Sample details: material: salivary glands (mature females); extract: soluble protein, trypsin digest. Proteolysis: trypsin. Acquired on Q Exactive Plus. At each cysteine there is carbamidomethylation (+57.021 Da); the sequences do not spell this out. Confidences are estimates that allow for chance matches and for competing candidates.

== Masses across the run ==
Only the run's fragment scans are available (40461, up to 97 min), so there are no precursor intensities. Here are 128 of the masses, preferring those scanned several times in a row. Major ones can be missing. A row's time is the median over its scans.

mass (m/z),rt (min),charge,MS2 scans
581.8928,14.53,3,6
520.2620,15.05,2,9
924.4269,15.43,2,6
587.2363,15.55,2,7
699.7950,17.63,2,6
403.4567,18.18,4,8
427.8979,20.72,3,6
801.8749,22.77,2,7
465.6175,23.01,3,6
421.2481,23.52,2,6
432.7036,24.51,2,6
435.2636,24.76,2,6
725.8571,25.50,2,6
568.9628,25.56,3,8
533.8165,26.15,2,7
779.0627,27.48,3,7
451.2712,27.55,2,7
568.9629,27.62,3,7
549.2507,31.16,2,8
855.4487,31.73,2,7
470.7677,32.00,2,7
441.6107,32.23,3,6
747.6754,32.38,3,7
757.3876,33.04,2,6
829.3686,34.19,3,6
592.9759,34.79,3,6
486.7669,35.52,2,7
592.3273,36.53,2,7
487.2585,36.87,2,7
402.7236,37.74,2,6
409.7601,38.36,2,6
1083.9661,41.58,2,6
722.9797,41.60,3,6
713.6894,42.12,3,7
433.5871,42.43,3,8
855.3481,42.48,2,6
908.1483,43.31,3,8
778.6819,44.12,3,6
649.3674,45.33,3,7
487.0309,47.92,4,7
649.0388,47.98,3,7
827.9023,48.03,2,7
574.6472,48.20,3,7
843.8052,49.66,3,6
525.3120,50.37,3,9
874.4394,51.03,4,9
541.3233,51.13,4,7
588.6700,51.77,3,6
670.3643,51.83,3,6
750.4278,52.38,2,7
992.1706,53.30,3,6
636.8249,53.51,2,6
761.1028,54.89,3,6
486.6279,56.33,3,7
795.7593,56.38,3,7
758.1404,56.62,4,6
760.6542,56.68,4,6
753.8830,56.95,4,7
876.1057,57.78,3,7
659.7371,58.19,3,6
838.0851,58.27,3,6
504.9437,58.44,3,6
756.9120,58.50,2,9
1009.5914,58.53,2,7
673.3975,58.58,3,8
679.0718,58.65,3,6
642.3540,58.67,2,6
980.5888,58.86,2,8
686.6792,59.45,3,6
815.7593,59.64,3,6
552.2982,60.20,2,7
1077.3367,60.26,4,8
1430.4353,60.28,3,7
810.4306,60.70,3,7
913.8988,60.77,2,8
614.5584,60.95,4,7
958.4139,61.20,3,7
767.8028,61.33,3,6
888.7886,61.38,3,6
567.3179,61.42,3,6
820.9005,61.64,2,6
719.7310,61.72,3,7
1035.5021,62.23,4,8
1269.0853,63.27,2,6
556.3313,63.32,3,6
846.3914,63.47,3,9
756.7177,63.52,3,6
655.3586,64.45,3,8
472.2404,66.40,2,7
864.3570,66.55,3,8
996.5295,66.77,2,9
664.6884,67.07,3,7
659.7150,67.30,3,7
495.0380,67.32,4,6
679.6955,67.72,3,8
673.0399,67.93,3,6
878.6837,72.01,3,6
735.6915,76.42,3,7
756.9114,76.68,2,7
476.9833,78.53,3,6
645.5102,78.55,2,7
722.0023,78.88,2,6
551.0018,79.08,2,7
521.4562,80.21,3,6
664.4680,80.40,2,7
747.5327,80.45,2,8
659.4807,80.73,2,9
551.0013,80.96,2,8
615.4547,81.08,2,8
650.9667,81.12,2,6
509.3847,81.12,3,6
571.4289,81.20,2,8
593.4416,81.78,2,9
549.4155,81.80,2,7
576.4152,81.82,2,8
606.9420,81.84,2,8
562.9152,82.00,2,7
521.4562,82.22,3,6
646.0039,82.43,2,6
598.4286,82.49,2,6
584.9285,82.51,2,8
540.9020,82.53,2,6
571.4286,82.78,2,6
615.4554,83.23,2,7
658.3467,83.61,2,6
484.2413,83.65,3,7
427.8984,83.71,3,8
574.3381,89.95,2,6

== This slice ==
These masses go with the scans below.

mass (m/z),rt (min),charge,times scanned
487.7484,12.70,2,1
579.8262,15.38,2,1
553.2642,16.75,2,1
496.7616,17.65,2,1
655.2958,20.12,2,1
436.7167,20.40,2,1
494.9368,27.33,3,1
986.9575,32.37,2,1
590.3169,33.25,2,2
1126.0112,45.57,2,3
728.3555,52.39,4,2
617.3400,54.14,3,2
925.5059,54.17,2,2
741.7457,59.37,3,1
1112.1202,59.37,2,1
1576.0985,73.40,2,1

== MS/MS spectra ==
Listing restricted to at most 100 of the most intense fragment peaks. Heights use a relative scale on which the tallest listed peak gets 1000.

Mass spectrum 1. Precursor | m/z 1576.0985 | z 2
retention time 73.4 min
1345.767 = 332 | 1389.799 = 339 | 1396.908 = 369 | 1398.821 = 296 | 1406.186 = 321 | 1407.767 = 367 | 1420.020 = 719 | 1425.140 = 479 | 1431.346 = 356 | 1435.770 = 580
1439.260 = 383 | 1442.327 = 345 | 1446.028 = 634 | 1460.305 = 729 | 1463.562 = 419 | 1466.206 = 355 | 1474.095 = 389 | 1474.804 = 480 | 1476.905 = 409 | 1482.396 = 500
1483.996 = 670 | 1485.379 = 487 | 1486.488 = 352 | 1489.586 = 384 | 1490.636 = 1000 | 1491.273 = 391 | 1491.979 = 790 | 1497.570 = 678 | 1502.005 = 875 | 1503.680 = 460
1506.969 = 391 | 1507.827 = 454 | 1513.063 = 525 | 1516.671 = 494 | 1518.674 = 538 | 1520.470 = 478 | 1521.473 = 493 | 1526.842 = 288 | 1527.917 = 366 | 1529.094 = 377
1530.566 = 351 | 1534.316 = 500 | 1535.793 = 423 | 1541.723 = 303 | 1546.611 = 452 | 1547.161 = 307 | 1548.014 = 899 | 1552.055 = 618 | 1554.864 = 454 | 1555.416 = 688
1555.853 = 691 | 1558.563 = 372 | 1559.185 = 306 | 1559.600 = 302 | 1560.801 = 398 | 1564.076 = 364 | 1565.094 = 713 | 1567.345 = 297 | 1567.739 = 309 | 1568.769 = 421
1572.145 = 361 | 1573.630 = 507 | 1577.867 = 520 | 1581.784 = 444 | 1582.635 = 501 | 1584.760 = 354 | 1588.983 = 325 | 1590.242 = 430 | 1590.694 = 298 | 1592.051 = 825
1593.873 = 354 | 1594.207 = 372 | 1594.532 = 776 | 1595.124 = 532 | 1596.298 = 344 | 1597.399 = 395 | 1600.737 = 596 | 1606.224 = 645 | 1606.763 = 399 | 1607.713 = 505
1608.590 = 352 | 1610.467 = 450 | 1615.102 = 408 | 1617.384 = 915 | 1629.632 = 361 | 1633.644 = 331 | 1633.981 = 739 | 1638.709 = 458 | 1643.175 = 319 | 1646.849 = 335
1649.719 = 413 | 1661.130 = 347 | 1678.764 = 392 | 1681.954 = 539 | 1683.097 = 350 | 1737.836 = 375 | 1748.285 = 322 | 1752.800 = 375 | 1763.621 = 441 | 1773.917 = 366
Peak identities: none made
Peptide candidates: none found

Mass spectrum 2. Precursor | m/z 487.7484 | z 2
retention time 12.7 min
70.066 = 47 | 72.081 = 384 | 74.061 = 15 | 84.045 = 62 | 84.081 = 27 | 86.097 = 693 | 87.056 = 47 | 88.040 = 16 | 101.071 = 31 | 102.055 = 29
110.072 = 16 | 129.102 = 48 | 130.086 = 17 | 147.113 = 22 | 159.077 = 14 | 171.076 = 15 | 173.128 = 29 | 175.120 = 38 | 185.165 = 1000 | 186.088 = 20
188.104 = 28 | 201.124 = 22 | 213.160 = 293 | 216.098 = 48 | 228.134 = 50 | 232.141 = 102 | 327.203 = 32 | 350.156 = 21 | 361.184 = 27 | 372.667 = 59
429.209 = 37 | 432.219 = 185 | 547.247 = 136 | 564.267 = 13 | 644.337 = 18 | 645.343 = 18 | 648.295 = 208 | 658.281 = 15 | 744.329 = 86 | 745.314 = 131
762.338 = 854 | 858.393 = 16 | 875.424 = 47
Peak identities:
| m/z | ion |
|---|---|
| 175.120 | y1 |
| 232.141 | y2 |
| 361.184 | y3 |
| 432.219 | y4 |
| 547.247 | y5 |
| 648.295 | y6 |
| 762.338 | y7 |
| 213.160 | b2 |
| 327.203 | b3 |
| 744.329 | y7-H2O |
| 745.314 | y7-NH3 |
| 372.667 | y7-H2O 2+ |
| 185.165 | a2 |
| 188.104 | internal-NT-CO |
| 216.098 | internal-NT |
| 72.081 | immonium V |
| 74.061 | immonium T |
| 84.045 | immonium E-H2O |
| 86.097 | immonium L/I |
| 87.056 | immonium N |
| 88.040 | immonium D |
| 102.055 | immonium E |
Peptide candidates: {"IVNTDAEGR": "95%"}

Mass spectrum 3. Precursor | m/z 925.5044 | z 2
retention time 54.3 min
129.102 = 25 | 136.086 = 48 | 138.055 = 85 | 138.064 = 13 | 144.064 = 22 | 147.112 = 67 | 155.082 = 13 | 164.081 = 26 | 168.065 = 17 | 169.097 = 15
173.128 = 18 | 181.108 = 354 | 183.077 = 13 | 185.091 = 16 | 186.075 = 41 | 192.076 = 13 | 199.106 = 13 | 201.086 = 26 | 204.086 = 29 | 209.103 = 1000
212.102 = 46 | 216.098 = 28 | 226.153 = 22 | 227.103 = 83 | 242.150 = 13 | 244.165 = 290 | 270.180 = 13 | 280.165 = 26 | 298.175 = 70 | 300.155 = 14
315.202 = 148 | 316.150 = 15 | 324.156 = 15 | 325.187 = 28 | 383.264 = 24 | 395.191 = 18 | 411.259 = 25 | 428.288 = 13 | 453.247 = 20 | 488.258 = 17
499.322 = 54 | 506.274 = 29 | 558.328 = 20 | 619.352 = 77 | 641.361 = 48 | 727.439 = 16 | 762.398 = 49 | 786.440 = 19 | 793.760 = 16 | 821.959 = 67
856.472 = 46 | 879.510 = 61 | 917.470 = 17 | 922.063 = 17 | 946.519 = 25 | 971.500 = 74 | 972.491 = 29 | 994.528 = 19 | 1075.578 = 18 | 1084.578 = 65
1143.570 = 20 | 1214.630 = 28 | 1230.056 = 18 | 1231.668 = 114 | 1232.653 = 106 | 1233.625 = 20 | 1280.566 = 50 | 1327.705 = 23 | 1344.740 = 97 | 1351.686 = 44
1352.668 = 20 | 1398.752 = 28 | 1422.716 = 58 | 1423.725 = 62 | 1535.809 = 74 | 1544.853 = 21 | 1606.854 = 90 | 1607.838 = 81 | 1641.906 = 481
Peak identities:
| m/z | ion |
|---|---|
| 147.112 | y1 |
| 244.165 | y2 |
| 315.202 | y3 |
| 428.288 | y4 |
| 499.322 | y5 |
| 727.439 | y7 |
| 856.472 | y8 |
| 971.500 | y9 |
| 1084.578 | y10 |
| 1231.668 | y11 |
| 1344.740 | y12 |
| 1544.853 | y14 |
| 1641.906 | y15 |
| 209.103 | b2 |
| 506.274 | b5 |
| 619.352 | b6 |
| 879.510 | b8 |
| 994.528 | b9 |
| 1351.686 | b12 |
| 1422.716 | b13 |
| 1535.809 | b14 |
| 1606.854 | b15 |
| 129.102 | y1-H2O |
| 226.153 | y2-H2O |
| 298.175 | y3-NH3 |
| 411.259 | y4-NH3 |
| 1214.630 | y11-NH3 |
| 1327.705 | y12-NH3 |
| 488.258 | b5-H2O |
| 181.108 | a2 |
| 169.097 | internal-AP |
| 185.091 | internal-PS |
| 300.155 | internal-LDA |
| 558.328 | internal-PSIIF |
| 1423.725 | b13 isotope |
Peptide candidates: {"HAPSIIFIDELDAIAPK": "99%"}

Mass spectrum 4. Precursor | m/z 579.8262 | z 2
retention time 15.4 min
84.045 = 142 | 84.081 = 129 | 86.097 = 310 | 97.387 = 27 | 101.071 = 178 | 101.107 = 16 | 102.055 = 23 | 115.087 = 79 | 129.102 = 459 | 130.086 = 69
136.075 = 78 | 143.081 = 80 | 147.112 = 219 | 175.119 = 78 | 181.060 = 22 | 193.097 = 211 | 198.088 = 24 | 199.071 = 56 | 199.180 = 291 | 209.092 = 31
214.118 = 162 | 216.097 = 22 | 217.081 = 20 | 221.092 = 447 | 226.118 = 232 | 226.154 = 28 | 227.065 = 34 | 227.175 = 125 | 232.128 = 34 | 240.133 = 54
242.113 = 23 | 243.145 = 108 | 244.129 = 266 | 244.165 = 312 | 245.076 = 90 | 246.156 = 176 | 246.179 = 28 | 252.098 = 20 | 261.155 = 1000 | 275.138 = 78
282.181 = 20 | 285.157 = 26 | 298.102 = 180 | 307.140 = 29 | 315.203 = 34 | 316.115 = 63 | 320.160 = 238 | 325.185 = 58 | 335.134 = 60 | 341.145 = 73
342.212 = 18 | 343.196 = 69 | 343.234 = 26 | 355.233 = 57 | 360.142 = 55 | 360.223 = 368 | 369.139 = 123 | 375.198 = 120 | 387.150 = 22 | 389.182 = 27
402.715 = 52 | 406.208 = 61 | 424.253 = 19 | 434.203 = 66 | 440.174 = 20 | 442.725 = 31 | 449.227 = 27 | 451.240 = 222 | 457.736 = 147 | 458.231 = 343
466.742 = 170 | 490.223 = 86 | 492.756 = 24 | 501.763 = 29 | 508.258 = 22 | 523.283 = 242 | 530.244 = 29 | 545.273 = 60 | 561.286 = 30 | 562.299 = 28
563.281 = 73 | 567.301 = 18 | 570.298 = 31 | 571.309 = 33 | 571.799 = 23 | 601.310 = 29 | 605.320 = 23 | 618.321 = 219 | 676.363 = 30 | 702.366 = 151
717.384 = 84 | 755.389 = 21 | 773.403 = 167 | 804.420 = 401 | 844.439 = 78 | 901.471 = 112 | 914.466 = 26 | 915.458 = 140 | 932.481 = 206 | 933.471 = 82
Peak identities:
| m/z | ion |
|---|---|
| 175.119 | y1 |
| 246.156 | y2 |
| 375.198 | y3 |
| 490.223 | y4 |
| 618.321 | y5 |
| 717.384 | y6 |
| 804.420 | y7 |
| 402.715 | y7 2+ |
| 932.481 | y8 |
| 466.742 | y8 2+ |
| 523.283 | y9 2+ |
| 227.175 | b2 |
| 355.233 | b3 |
| 914.466 | y8-H2O |
| 915.458 | y8-NH3 |
| 457.736 | y8-H2O 2+ |
| 458.231 | y8-NH3 2+ |
| 424.253 | b4-H2O |
| 199.180 | a2 |
| 571.309 | precursor-NH3 2+ |
| 298.102 | internal-DEA-H2O |
| 315.203 | internal-SVK |
| 316.115 | internal-DEA |
| 343.196 | internal-VKD |
| 84.045 | immonium E-H2O |
| 84.081 | immonium K-NH3 |
| 86.097 | immonium L/I |
| 101.071 | immonium Q |
| 101.107 | immonium K |
| 102.055 | immonium E |
Peptide candidates: {"LLQSVKDEAR": "99%"}

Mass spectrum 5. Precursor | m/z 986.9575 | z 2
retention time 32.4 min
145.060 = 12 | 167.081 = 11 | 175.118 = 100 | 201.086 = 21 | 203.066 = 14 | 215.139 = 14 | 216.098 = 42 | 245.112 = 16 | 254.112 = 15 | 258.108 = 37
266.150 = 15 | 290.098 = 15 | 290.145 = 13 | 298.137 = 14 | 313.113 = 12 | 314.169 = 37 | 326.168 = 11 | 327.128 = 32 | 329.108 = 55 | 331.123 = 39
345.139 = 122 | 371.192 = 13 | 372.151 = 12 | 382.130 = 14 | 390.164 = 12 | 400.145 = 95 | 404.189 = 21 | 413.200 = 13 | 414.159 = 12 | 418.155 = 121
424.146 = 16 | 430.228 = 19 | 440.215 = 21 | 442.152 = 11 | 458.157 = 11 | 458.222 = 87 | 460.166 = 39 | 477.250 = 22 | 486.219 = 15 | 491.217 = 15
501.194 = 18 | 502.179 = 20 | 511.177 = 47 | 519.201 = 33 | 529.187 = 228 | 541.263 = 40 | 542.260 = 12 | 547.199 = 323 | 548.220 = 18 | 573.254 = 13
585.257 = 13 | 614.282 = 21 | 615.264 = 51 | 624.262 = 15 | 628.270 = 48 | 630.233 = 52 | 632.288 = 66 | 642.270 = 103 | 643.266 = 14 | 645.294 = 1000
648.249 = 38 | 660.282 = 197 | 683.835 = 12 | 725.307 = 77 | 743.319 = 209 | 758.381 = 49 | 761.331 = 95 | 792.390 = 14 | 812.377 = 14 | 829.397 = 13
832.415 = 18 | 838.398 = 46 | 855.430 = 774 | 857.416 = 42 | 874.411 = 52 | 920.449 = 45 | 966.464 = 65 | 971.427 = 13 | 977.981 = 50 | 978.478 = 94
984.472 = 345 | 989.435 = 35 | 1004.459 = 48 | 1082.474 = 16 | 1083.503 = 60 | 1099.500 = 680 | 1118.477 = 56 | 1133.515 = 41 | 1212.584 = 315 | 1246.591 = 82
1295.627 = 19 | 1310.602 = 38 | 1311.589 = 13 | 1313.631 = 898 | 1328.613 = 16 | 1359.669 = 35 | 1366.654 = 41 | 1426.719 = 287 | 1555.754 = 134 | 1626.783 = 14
Peak identities:
| m/z | ion |
|---|---|
| 175.118 | y1 |
| 290.145 | y2 |
| 404.189 | y3 |
| 491.217 | y4 |
| 645.294 | y6 |
| 758.381 | y7 |
| 855.430 | y8 |
| 984.472 | y9 |
| 1099.500 | y10 |
| 1212.584 | y11 |
| 1313.631 | y12 |
| 1426.719 | y13 |
| 1555.754 | y14 |
| 1626.783 | y15 |
| 203.066 | b2 |
| 290.098 | b3 |
| 418.155 | b5 |
| 547.199 | b6 |
| 660.282 | b7 |
| 761.331 | b8 |
| 874.411 | b9 |
| 989.435 | b10 |
| 1118.477 | b11 |
| 1328.613 | b13 |
| 628.270 | y6-NH3 |
| 838.398 | y8-NH3 |
| 966.464 | y9-H2O |
| 1082.474 | y10-NH3 |
| 1295.627 | y12-H2O |
| 329.108 | b4-H2O |
| 400.145 | b5-H2O |
| 529.187 | b6-H2O |
| 642.270 | b7-H2O |
| 743.319 | b8-H2O |
| 971.427 | b10-H2O |
| 1310.602 | b13-H2O |
| 390.164 | a5 |
| 519.201 | a6 |
| 632.288 | a7 |
| 145.060 | internal-SG |
| 201.086 | internal-AE |
| 215.139 | internal-IT |
| 216.098 | internal-SGA |
| 258.108 | internal-GAE |
| 314.169 | internal-AEI |
| 331.123 | internal-DSGA |
| 345.139 | internal-SGAE |
| 371.192 | internal-GAEI |
Peptide candidates: {"SDSGAEITIDEPLPGSNDR": "99%"}

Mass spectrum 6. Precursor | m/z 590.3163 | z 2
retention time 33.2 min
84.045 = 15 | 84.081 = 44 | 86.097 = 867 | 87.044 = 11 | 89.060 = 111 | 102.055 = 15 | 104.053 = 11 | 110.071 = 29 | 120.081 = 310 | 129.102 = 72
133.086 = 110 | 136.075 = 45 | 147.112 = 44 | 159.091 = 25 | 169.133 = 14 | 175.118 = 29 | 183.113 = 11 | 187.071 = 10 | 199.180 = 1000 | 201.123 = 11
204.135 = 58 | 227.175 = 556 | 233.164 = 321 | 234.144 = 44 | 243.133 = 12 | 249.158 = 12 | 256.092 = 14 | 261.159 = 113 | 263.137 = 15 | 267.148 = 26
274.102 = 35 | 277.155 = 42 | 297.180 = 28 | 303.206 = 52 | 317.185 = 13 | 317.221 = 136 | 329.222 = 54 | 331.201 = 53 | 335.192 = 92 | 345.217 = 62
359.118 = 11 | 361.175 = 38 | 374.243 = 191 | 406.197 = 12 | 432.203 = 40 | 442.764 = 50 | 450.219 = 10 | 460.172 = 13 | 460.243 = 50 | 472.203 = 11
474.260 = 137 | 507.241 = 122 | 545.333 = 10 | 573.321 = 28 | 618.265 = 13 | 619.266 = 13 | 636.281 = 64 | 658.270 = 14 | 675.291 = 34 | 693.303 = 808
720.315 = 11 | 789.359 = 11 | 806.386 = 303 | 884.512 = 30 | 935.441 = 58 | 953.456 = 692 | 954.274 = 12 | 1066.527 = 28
Peak identities:
| m/z | ion |
|---|---|
| 147.112 | y1 |
| 234.144 | y2 |
| 335.192 | y3 |
| 450.219 | y4 |
| 507.241 | y5 |
| 636.281 | y6 |
| 693.303 | y7 |
| 806.386 | y8 |
| 953.456 | y9 |
| 227.175 | b2 |
| 374.243 | b3 |
| 129.102 | y1-H2O |
| 317.185 | y3-H2O |
| 432.203 | y4-H2O |
| 618.265 | y6-H2O |
| 675.291 | y7-H2O |
| 789.359 | y8-NH3 |
| 935.441 | y9-H2O |
| 199.180 | a2 |
| 187.071 | internal-GE |
| 233.164 | internal-IF-CO |
| 256.092 | internal-GDT-H2O |
| 261.159 | internal-IF |
| 274.102 | internal-GDT |
| 359.118 | internal-GEGD |
| 84.045 | immonium E-H2O |
| 84.081 | immonium K-NH3 |
| 86.097 | immonium L/I |
| 102.055 | immonium E |
| 120.081 | immonium F |
Peptide candidates: {"LIFIGEGDTSK": "99%"}

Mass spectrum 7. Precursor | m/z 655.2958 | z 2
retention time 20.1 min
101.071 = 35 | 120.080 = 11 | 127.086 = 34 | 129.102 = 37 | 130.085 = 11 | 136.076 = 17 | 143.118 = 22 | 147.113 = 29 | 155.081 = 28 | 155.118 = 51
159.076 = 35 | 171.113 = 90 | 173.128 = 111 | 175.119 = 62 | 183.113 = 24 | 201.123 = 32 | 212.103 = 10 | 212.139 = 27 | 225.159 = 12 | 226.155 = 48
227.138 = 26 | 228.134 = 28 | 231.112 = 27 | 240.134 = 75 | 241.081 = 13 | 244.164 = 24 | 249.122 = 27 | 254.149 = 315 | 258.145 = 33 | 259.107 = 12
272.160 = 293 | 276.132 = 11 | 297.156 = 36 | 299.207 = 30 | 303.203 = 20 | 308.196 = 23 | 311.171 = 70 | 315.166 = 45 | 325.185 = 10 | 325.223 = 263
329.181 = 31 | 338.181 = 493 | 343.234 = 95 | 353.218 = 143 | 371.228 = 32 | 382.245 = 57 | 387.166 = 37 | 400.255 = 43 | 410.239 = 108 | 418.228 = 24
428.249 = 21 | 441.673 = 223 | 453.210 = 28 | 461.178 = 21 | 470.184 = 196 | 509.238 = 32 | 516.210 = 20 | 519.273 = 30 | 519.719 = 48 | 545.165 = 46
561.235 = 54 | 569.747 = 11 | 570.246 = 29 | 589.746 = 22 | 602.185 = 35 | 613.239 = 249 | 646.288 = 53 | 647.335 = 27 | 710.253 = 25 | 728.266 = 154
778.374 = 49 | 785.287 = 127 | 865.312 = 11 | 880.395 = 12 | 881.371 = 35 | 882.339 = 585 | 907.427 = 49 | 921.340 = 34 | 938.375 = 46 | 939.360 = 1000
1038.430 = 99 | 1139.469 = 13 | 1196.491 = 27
Peak identities: none made
Peptide candidates: unassigned

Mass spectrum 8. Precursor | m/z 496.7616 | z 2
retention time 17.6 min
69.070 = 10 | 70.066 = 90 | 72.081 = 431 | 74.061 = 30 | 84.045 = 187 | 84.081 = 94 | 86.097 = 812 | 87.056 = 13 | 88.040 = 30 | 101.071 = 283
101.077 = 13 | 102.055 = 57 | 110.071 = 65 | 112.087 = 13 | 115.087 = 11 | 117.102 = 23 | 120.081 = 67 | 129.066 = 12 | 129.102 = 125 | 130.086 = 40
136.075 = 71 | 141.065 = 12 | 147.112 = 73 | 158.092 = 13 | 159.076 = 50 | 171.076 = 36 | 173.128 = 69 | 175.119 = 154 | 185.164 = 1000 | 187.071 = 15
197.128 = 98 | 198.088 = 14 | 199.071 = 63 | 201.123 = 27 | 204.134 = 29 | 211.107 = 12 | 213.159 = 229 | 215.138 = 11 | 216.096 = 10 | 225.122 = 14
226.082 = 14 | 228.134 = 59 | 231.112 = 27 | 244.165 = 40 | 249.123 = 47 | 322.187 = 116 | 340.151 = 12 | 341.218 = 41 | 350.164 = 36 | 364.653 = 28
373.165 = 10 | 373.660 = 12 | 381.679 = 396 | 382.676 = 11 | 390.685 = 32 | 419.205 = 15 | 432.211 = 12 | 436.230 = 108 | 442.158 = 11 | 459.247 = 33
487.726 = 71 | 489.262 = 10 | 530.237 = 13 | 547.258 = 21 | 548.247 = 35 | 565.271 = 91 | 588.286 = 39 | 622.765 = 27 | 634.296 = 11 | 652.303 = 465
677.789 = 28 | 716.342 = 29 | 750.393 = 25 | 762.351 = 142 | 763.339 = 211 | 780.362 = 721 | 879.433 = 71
Peak identities:
| m/z | ion |
|---|---|
| 175.119 | y1 |
| 322.187 | y2 |
| 436.230 | y3 |
| 565.271 | y4 |
| 652.303 | y5 |
| 780.362 | y6 |
| 390.685 | y6 2+ |
| 879.433 | y7 |
| 213.159 | b2 |
| 341.218 | b3 |
| 158.092 | y1-NH3 |
| 419.205 | y3-NH3 |
| 547.258 | y4-H2O |
| 548.247 | y4-NH3 |
| 634.296 | y5-H2O |
| 762.351 | y6-H2O |
| 763.339 | y6-NH3 |
| 381.679 | y6-H2O 2+ |
| 185.164 | a2 |
| 198.088 | internal-QS-H2O |
| 216.096 | internal-QS |
| 228.134 | internal-VQ |
| 72.081 | immonium V |
| 84.045 | immonium E-H2O |
| 86.097 | immonium L/I |
| 87.056 | immonium N |
| 101.071 | immonium Q |
| 102.055 | immonium E |
| 112.087 | immonium R-NH3 |
| 120.081 | immonium F |
Peptide candidates: {"LVQSENFR": "99%"}

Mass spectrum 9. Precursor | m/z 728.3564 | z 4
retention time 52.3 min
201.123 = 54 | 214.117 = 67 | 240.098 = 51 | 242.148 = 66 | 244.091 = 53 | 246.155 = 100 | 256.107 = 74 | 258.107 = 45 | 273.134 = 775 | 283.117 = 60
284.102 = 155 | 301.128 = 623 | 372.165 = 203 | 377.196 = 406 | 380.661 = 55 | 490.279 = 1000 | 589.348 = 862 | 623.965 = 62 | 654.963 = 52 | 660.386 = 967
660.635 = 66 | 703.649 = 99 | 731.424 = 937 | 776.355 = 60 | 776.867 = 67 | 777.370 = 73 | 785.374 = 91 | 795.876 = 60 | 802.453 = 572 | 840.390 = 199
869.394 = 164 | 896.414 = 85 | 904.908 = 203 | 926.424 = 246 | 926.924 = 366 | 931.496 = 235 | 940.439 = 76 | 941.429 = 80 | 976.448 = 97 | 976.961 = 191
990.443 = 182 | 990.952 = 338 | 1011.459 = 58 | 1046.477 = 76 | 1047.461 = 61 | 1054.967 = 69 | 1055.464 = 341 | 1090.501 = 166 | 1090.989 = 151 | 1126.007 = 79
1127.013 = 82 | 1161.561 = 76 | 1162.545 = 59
Peak identities:
| m/z | ion |
|---|---|
| 246.155 | y2 |
| 377.196 | y3 |
| 490.279 | y4 |
| 589.348 | y5 |
| 660.386 | y6 |
| 731.424 | y7 |
| 802.453 | y8 |
| 931.496 | y9 |
| 301.128 | b2 |
| 372.165 | b3 |
| 926.424 | b17 2+ |
| 990.443 | b18 2+ |
| 660.635 | b18 3+ |
| 1054.967 | b19 2+ |
| 703.649 | b19 3+ |
| 1090.501 | b20 2+ |
| 1126.007 | b21 2+ |
| 283.117 | b2-H2O |
| 284.102 | b2-NH3 |
| 273.134 | a2 |
| 201.123 | internal-IS |
| 214.117 | internal-AAA |
| 240.098 | internal-QE-H2O |
| 242.148 | internal-AAV |
| 244.091 | internal-DQ |
| 258.107 | internal-QE |
| 926.924 | b17 2+ isotope |
| 990.952 | b18 2+ isotope |
Peptide candidates: {"NWADATTNLHHISAGFDQEAAAVLMAR": "90%"}

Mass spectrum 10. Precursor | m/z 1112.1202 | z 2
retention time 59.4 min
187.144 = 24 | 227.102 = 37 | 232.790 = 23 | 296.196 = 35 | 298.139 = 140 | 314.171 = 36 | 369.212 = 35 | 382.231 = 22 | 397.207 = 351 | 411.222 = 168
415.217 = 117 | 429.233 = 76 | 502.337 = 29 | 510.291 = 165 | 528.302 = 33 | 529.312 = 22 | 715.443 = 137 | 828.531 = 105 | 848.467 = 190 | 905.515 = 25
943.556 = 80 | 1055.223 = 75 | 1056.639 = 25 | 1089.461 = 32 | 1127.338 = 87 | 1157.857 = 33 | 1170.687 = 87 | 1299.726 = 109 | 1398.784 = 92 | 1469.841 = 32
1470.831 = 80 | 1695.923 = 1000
Peak identities:
| m/z | ion |
|---|---|
| 502.337 | y4 |
| 715.443 | y7 |
| 828.531 | y8 |
| 943.556 | y9 |
| 1056.639 | y10 |
| 1170.687 | y11 |
| 1299.726 | y12 |
| 1398.784 | y13 |
| 1469.841 | y14 |
| 1695.923 | y16 |
| 848.467 | y16 2+ |
| 314.171 | b3 |
| 415.217 | b4 |
| 528.302 | b5 |
| 397.207 | b4-H2O |
| 510.291 | b5-H2O |
| 227.102 | internal-PE |
| 298.139 | internal-PEA |
| 411.222 | internal-IPEA |
| 429.233 | internal-DVTI |
Peptide candidates: {"VDVTIPEAVENIDIGGVTLLR": "99%"}

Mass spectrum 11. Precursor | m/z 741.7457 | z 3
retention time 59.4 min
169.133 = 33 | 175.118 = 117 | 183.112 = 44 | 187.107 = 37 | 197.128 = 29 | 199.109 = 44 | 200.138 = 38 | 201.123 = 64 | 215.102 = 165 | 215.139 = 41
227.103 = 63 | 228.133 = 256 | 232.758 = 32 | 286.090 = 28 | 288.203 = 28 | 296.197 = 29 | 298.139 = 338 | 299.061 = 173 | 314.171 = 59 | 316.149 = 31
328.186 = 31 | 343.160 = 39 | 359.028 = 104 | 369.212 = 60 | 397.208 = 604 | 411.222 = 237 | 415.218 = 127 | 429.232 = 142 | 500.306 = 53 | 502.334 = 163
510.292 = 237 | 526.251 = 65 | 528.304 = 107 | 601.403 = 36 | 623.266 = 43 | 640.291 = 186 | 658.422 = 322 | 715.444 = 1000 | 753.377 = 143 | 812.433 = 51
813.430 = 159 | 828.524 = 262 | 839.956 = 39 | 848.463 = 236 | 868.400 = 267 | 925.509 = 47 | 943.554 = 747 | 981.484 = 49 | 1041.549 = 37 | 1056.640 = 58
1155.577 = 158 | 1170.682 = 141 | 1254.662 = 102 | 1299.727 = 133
The same neutral mass as scan 10, at another charge and at about the same time. Recurring here: that scan's y4, y7, y8, y9, y10, y11, y12 and y16 2+.
Peak identities:
| m/z | ion |
|---|---|
| 175.118 | y1 |
| 288.203 | y2 |
| 502.334 | y4 |
| 601.403 | y5 |
| 658.422 | y6 |
| 715.444 | y7 |
| 828.524 | y8 |
| 943.554 | y9 |
| 1056.640 | y10 |
| 1170.682 | y11 |
| 1299.727 | y12 |
| 848.463 | y16 2+ |
| 215.102 | b2 |
| 314.171 | b3 |
| 415.218 | b4 |
| 528.304 | b5 |
| 839.956 | y16-NH3 2+ |
| 397.208 | b4-H2O |
| 510.292 | b5-H2O |
| 187.107 | a2 |
| 500.306 | a5 |
| 183.112 | internal-VT-H2O |
| 197.128 | internal-TI-H2O |
| 199.109 | internal-PE-CO |
| 200.138 | internal-NI-CO |
| 201.123 | internal-VT |
| 215.139 | internal-TI |
| 227.103 | internal-PE |
| 228.133 | internal-NI |
| 298.139 | internal-PEA |
| 316.149 | internal-DVT |
| 343.160 | internal-VEN |
| 411.222 | internal-IPEA |
| 429.232 | internal-DVTI |
| 526.251 | internal-PEAVE |
| 640.291 | internal-PEAVEN |
Peptide candidates: {"VDVTIPEAVENIDIGGVTLLR": "99%"}

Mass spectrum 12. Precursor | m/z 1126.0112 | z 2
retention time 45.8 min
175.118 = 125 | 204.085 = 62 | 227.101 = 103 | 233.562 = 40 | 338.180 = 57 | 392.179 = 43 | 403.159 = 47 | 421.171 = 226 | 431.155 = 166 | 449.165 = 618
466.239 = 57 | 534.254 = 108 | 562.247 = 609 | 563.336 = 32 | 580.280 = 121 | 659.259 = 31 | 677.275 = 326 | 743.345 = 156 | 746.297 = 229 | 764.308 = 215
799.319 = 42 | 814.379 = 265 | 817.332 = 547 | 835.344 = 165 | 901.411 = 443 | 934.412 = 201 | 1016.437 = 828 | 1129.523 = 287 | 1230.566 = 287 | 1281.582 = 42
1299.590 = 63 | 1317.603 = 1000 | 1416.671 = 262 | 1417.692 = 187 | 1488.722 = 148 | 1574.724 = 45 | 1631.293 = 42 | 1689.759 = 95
Peak identities: none made
Peptide candidates: unknown

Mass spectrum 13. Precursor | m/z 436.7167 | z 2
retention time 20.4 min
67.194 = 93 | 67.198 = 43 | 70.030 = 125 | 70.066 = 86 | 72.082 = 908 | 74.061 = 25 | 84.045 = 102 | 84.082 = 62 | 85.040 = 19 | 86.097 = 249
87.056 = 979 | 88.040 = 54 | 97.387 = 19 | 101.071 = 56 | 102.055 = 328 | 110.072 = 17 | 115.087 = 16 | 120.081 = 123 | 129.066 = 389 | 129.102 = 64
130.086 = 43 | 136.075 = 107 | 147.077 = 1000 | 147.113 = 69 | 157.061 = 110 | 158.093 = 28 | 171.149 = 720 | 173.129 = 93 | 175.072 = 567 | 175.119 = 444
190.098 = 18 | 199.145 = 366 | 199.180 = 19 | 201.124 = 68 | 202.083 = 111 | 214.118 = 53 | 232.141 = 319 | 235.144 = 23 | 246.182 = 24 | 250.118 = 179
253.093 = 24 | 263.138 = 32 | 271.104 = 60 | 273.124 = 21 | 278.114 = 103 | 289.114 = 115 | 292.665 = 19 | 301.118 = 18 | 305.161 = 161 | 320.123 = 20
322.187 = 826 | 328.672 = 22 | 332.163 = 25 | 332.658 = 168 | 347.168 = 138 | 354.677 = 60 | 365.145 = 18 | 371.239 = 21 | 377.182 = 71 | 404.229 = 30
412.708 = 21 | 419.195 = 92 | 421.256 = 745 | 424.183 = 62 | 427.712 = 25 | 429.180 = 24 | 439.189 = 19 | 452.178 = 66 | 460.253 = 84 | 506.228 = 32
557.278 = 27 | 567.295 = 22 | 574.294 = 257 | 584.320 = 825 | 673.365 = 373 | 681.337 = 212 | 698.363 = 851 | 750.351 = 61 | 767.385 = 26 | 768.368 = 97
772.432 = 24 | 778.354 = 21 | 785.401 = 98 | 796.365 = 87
Peak identities:
| m/z | ion |
|---|---|
| 175.119 | y1 |
| 322.187 | y2 |
| 421.256 | y3 |
| 584.320 | y4 |
| 292.665 | y4 2+ |
| 698.363 | y5 |
| 785.401 | y6 |
| 175.072 | b2 |
| 289.114 | b3 |
| 452.178 | b4 |
| 158.093 | y1-NH3 |
| 305.161 | y2-NH3 |
| 404.229 | y3-NH3 |
| 567.295 | y4-NH3 |
| 681.337 | y5-NH3 |
| 767.385 | y6-H2O |
| 768.368 | y6-NH3 |
| 157.061 | b2-H2O |
| 271.104 | b3-H2O |
| 147.077 | a2 |
| 424.183 | a4 |
| 427.712 | precursor-H2O 2+ |
| 202.083 | internal-SN |
| 235.144 | internal-YV-CO |
| 250.118 | internal-NY-CO |
| 263.138 | internal-YV |
| 278.114 | internal-NY |
| 365.145 | internal-SNY |
| 377.182 | internal-NYV |
| 72.082 | immonium V |
| 87.056 | immonium N |
| 120.081 | immonium F |
| 136.075 | immonium Y |
Peptide candidates: {"SSNYVFR": "99%"}

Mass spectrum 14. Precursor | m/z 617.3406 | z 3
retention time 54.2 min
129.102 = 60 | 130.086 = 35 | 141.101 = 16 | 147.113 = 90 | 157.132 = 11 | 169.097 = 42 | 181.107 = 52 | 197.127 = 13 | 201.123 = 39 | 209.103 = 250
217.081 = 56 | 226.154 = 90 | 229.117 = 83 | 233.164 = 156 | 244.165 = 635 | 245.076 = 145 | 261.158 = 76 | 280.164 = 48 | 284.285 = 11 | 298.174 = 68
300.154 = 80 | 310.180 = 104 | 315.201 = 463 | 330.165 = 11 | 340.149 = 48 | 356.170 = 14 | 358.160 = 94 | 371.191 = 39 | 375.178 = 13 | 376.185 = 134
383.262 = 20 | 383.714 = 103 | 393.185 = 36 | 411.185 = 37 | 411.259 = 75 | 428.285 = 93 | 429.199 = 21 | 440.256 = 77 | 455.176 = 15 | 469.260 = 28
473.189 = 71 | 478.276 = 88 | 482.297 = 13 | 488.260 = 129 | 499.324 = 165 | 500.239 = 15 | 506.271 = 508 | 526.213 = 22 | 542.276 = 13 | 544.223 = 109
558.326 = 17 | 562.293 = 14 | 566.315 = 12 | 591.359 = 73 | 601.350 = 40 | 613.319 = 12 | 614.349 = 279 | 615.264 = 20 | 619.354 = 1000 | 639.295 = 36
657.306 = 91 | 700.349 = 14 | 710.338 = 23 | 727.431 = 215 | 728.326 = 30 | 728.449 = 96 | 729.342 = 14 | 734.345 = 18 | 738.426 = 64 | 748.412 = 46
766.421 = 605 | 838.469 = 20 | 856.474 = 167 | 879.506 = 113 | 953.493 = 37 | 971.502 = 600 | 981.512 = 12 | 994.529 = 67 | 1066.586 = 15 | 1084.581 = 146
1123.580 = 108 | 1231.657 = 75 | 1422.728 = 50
The same neutral mass as scan 3, at another charge and at about the same time. Shared peaks include that scan's y3, y4, y5, y7, y8, y9, y10 and y11.
Peak identities:
| m/z | ion |
|---|---|
| 147.113 | y1 |
| 244.165 | y2 |
| 315.201 | y3 |
| 428.285 | y4 |
| 499.324 | y5 |
| 614.349 | y6 |
| 727.431 | y7 |
| 856.474 | y8 |
| 971.502 | y9 |
| 1084.581 | y10 |
| 1231.657 | y11 |
| 209.103 | b2 |
| 393.185 | b4 |
| 506.271 | b5 |
| 619.354 | b6 |
| 310.180 | b6 2+ |
| 766.421 | b7 |
| 383.714 | b7 2+ |
| 879.506 | b8 |
| 440.256 | b8 2+ |
| 994.529 | b9 |
| 1123.580 | b10 |
| 562.293 | b10 2+ |
| 1422.728 | b13 |
| 129.102 | y1-H2O |
| 130.086 | y1-NH3 |
| 226.154 | y2-H2O |
| 298.174 | y3-NH3 |
| 411.259 | y4-NH3 |
| 482.297 | y5-NH3 |
| 838.469 | y8-H2O |
| 953.493 | y9-H2O |
| 375.178 | b4-H2O |
| 488.260 | b5-H2O |
| 748.412 | b7-H2O |
| 181.107 | a2 |
| 478.276 | a5 |
| 591.359 | a6 |
| 738.426 | a7 |
| 141.101 | internal-AP-CO |
| 169.097 | internal-AP |
| 201.123 | internal-SI |
| 217.081 | internal-DE-CO |
| 229.117 | internal-ID |
| 233.164 | internal-IF-CO |
| 245.076 | internal-DE |
| 261.158 | internal-IF |
| 300.154 | internal-LDA |
| 340.149 | internal-IDE-H2O |
| 358.160 | internal-IDE |
| 371.191 | internal-DAIA |
| 376.185 | internal-FID |
| 429.199 | internal-ELDA |
| 473.189 | internal-DELD |
| 558.326 | internal-PSIIF |
Peptide candidates: {"HAPSIIFIDELDAIAPK": "99%"}

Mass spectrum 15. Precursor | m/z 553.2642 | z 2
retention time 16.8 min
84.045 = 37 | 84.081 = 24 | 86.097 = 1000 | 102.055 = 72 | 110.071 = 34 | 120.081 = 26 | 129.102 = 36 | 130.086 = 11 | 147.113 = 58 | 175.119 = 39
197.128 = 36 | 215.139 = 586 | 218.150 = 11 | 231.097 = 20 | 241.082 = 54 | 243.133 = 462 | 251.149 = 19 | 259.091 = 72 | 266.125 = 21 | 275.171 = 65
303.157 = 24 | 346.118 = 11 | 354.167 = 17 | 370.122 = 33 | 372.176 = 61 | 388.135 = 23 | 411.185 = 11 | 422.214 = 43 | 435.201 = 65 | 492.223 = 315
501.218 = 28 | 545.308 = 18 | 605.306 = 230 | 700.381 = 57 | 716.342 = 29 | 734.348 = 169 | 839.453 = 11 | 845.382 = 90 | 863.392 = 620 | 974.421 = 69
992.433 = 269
Peak identities:
| m/z | ion |
|---|---|
| 175.119 | y1 |
| 492.223 | y4 |
| 605.306 | y5 |
| 303.157 | y5 2+ |
| 734.348 | y6 |
| 863.392 | y7 |
| 992.433 | y8 |
| 243.133 | b2 |
| 372.176 | b3 |
| 501.218 | b4 |
| 716.342 | y6-H2O |
| 845.382 | y7-H2O |
| 974.421 | y8-H2O |
| 354.167 | b3-H2O |
| 215.139 | a2 |
| 231.097 | internal-EE-CO |
| 241.082 | internal-EE-H2O |
| 259.091 | internal-EE |
| 370.122 | internal-EEE-H2O |
| 388.135 | internal-EEE |
| 84.045 | immonium E-H2O |
| 86.097 | immonium L/I |
| 102.055 | immonium E |
Peptide candidates: {"LEEELEGMR": "60%", "LEEENCALK": "30%"}

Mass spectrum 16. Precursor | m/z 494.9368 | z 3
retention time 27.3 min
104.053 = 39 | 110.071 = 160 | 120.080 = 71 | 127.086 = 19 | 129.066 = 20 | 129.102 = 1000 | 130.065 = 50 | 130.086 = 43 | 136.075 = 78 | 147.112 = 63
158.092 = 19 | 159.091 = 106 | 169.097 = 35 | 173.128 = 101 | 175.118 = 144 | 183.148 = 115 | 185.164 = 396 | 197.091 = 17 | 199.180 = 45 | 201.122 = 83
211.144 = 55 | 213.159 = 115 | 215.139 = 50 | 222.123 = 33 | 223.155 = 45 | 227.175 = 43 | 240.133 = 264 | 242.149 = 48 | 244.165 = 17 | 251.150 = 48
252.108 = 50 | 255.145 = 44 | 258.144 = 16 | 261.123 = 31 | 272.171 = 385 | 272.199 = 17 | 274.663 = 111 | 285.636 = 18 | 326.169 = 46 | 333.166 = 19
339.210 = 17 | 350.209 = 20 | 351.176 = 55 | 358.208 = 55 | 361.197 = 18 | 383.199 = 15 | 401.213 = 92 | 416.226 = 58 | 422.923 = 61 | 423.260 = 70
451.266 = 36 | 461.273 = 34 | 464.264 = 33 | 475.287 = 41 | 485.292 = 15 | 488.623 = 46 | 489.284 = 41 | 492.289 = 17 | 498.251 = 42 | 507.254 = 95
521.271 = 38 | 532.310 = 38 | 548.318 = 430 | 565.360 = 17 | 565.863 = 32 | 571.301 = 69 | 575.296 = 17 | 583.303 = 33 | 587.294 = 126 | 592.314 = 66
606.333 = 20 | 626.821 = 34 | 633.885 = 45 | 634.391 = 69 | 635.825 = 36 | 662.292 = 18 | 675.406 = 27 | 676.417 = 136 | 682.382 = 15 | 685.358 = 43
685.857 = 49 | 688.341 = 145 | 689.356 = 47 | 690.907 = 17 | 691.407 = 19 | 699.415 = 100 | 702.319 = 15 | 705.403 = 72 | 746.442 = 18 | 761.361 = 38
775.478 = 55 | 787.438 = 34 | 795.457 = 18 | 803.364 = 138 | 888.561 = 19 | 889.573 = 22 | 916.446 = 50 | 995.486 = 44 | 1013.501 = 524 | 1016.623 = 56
Peak identities:
| m/z | ion |
|---|---|
| 175.118 | y1 |
| 272.171 | y2 |
| 401.213 | y3 |
| 587.294 | y4 |
| 688.341 | y5 |
| 803.364 | y6 |
| 916.446 | y7 |
| 1013.501 | y8 |
| 507.254 | y8 2+ |
| 571.301 | y9 2+ |
| 635.825 | y10 2+ |
| 685.358 | y11 2+ |
| 213.159 | b2 |
| 795.457 | b7 |
| 158.092 | y1-NH3 |
| 255.145 | y2-NH3 |
| 383.199 | y3-H2O |
| 285.636 | y4-NH3 2+ |
| 995.486 | y8-H2O |
| 498.251 | y8-H2O 2+ |
| 626.821 | y10-H2O 2+ |
| 185.164 | a2 |
| 326.169 | internal-PID |
| 159.091 | immonium W |
| 685.857 | y11 2+ isotope |
Peptide candidates: {"IVEKPIDTWEPR": "99%"}

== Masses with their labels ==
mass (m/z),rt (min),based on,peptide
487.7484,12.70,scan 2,IVNTDAEGR
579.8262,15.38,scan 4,LLQSVKDEAR
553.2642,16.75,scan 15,LEEELEGMR (uncertain)
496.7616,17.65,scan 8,LVQSENFR
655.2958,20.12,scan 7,unlabelled
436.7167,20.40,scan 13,SSNYVFR
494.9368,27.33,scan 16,IVEKPIDTWEPR
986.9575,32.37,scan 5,SDSGAEITIDEPLPGSNDR
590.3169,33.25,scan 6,LIFIGEGDTSK
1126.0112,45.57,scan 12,unlabelled
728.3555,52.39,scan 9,NWADATTNLHHISAGFDQEAAAVLMAR
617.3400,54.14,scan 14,HAPSIIFIDELDAIAPK
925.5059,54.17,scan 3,HAPSIIFIDELDAIAPK
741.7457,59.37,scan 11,VDVTIPEAVENIDIGGVTLLR
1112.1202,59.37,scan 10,VDVTIPEAVENIDIGGVTLLR
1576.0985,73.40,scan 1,unlabelled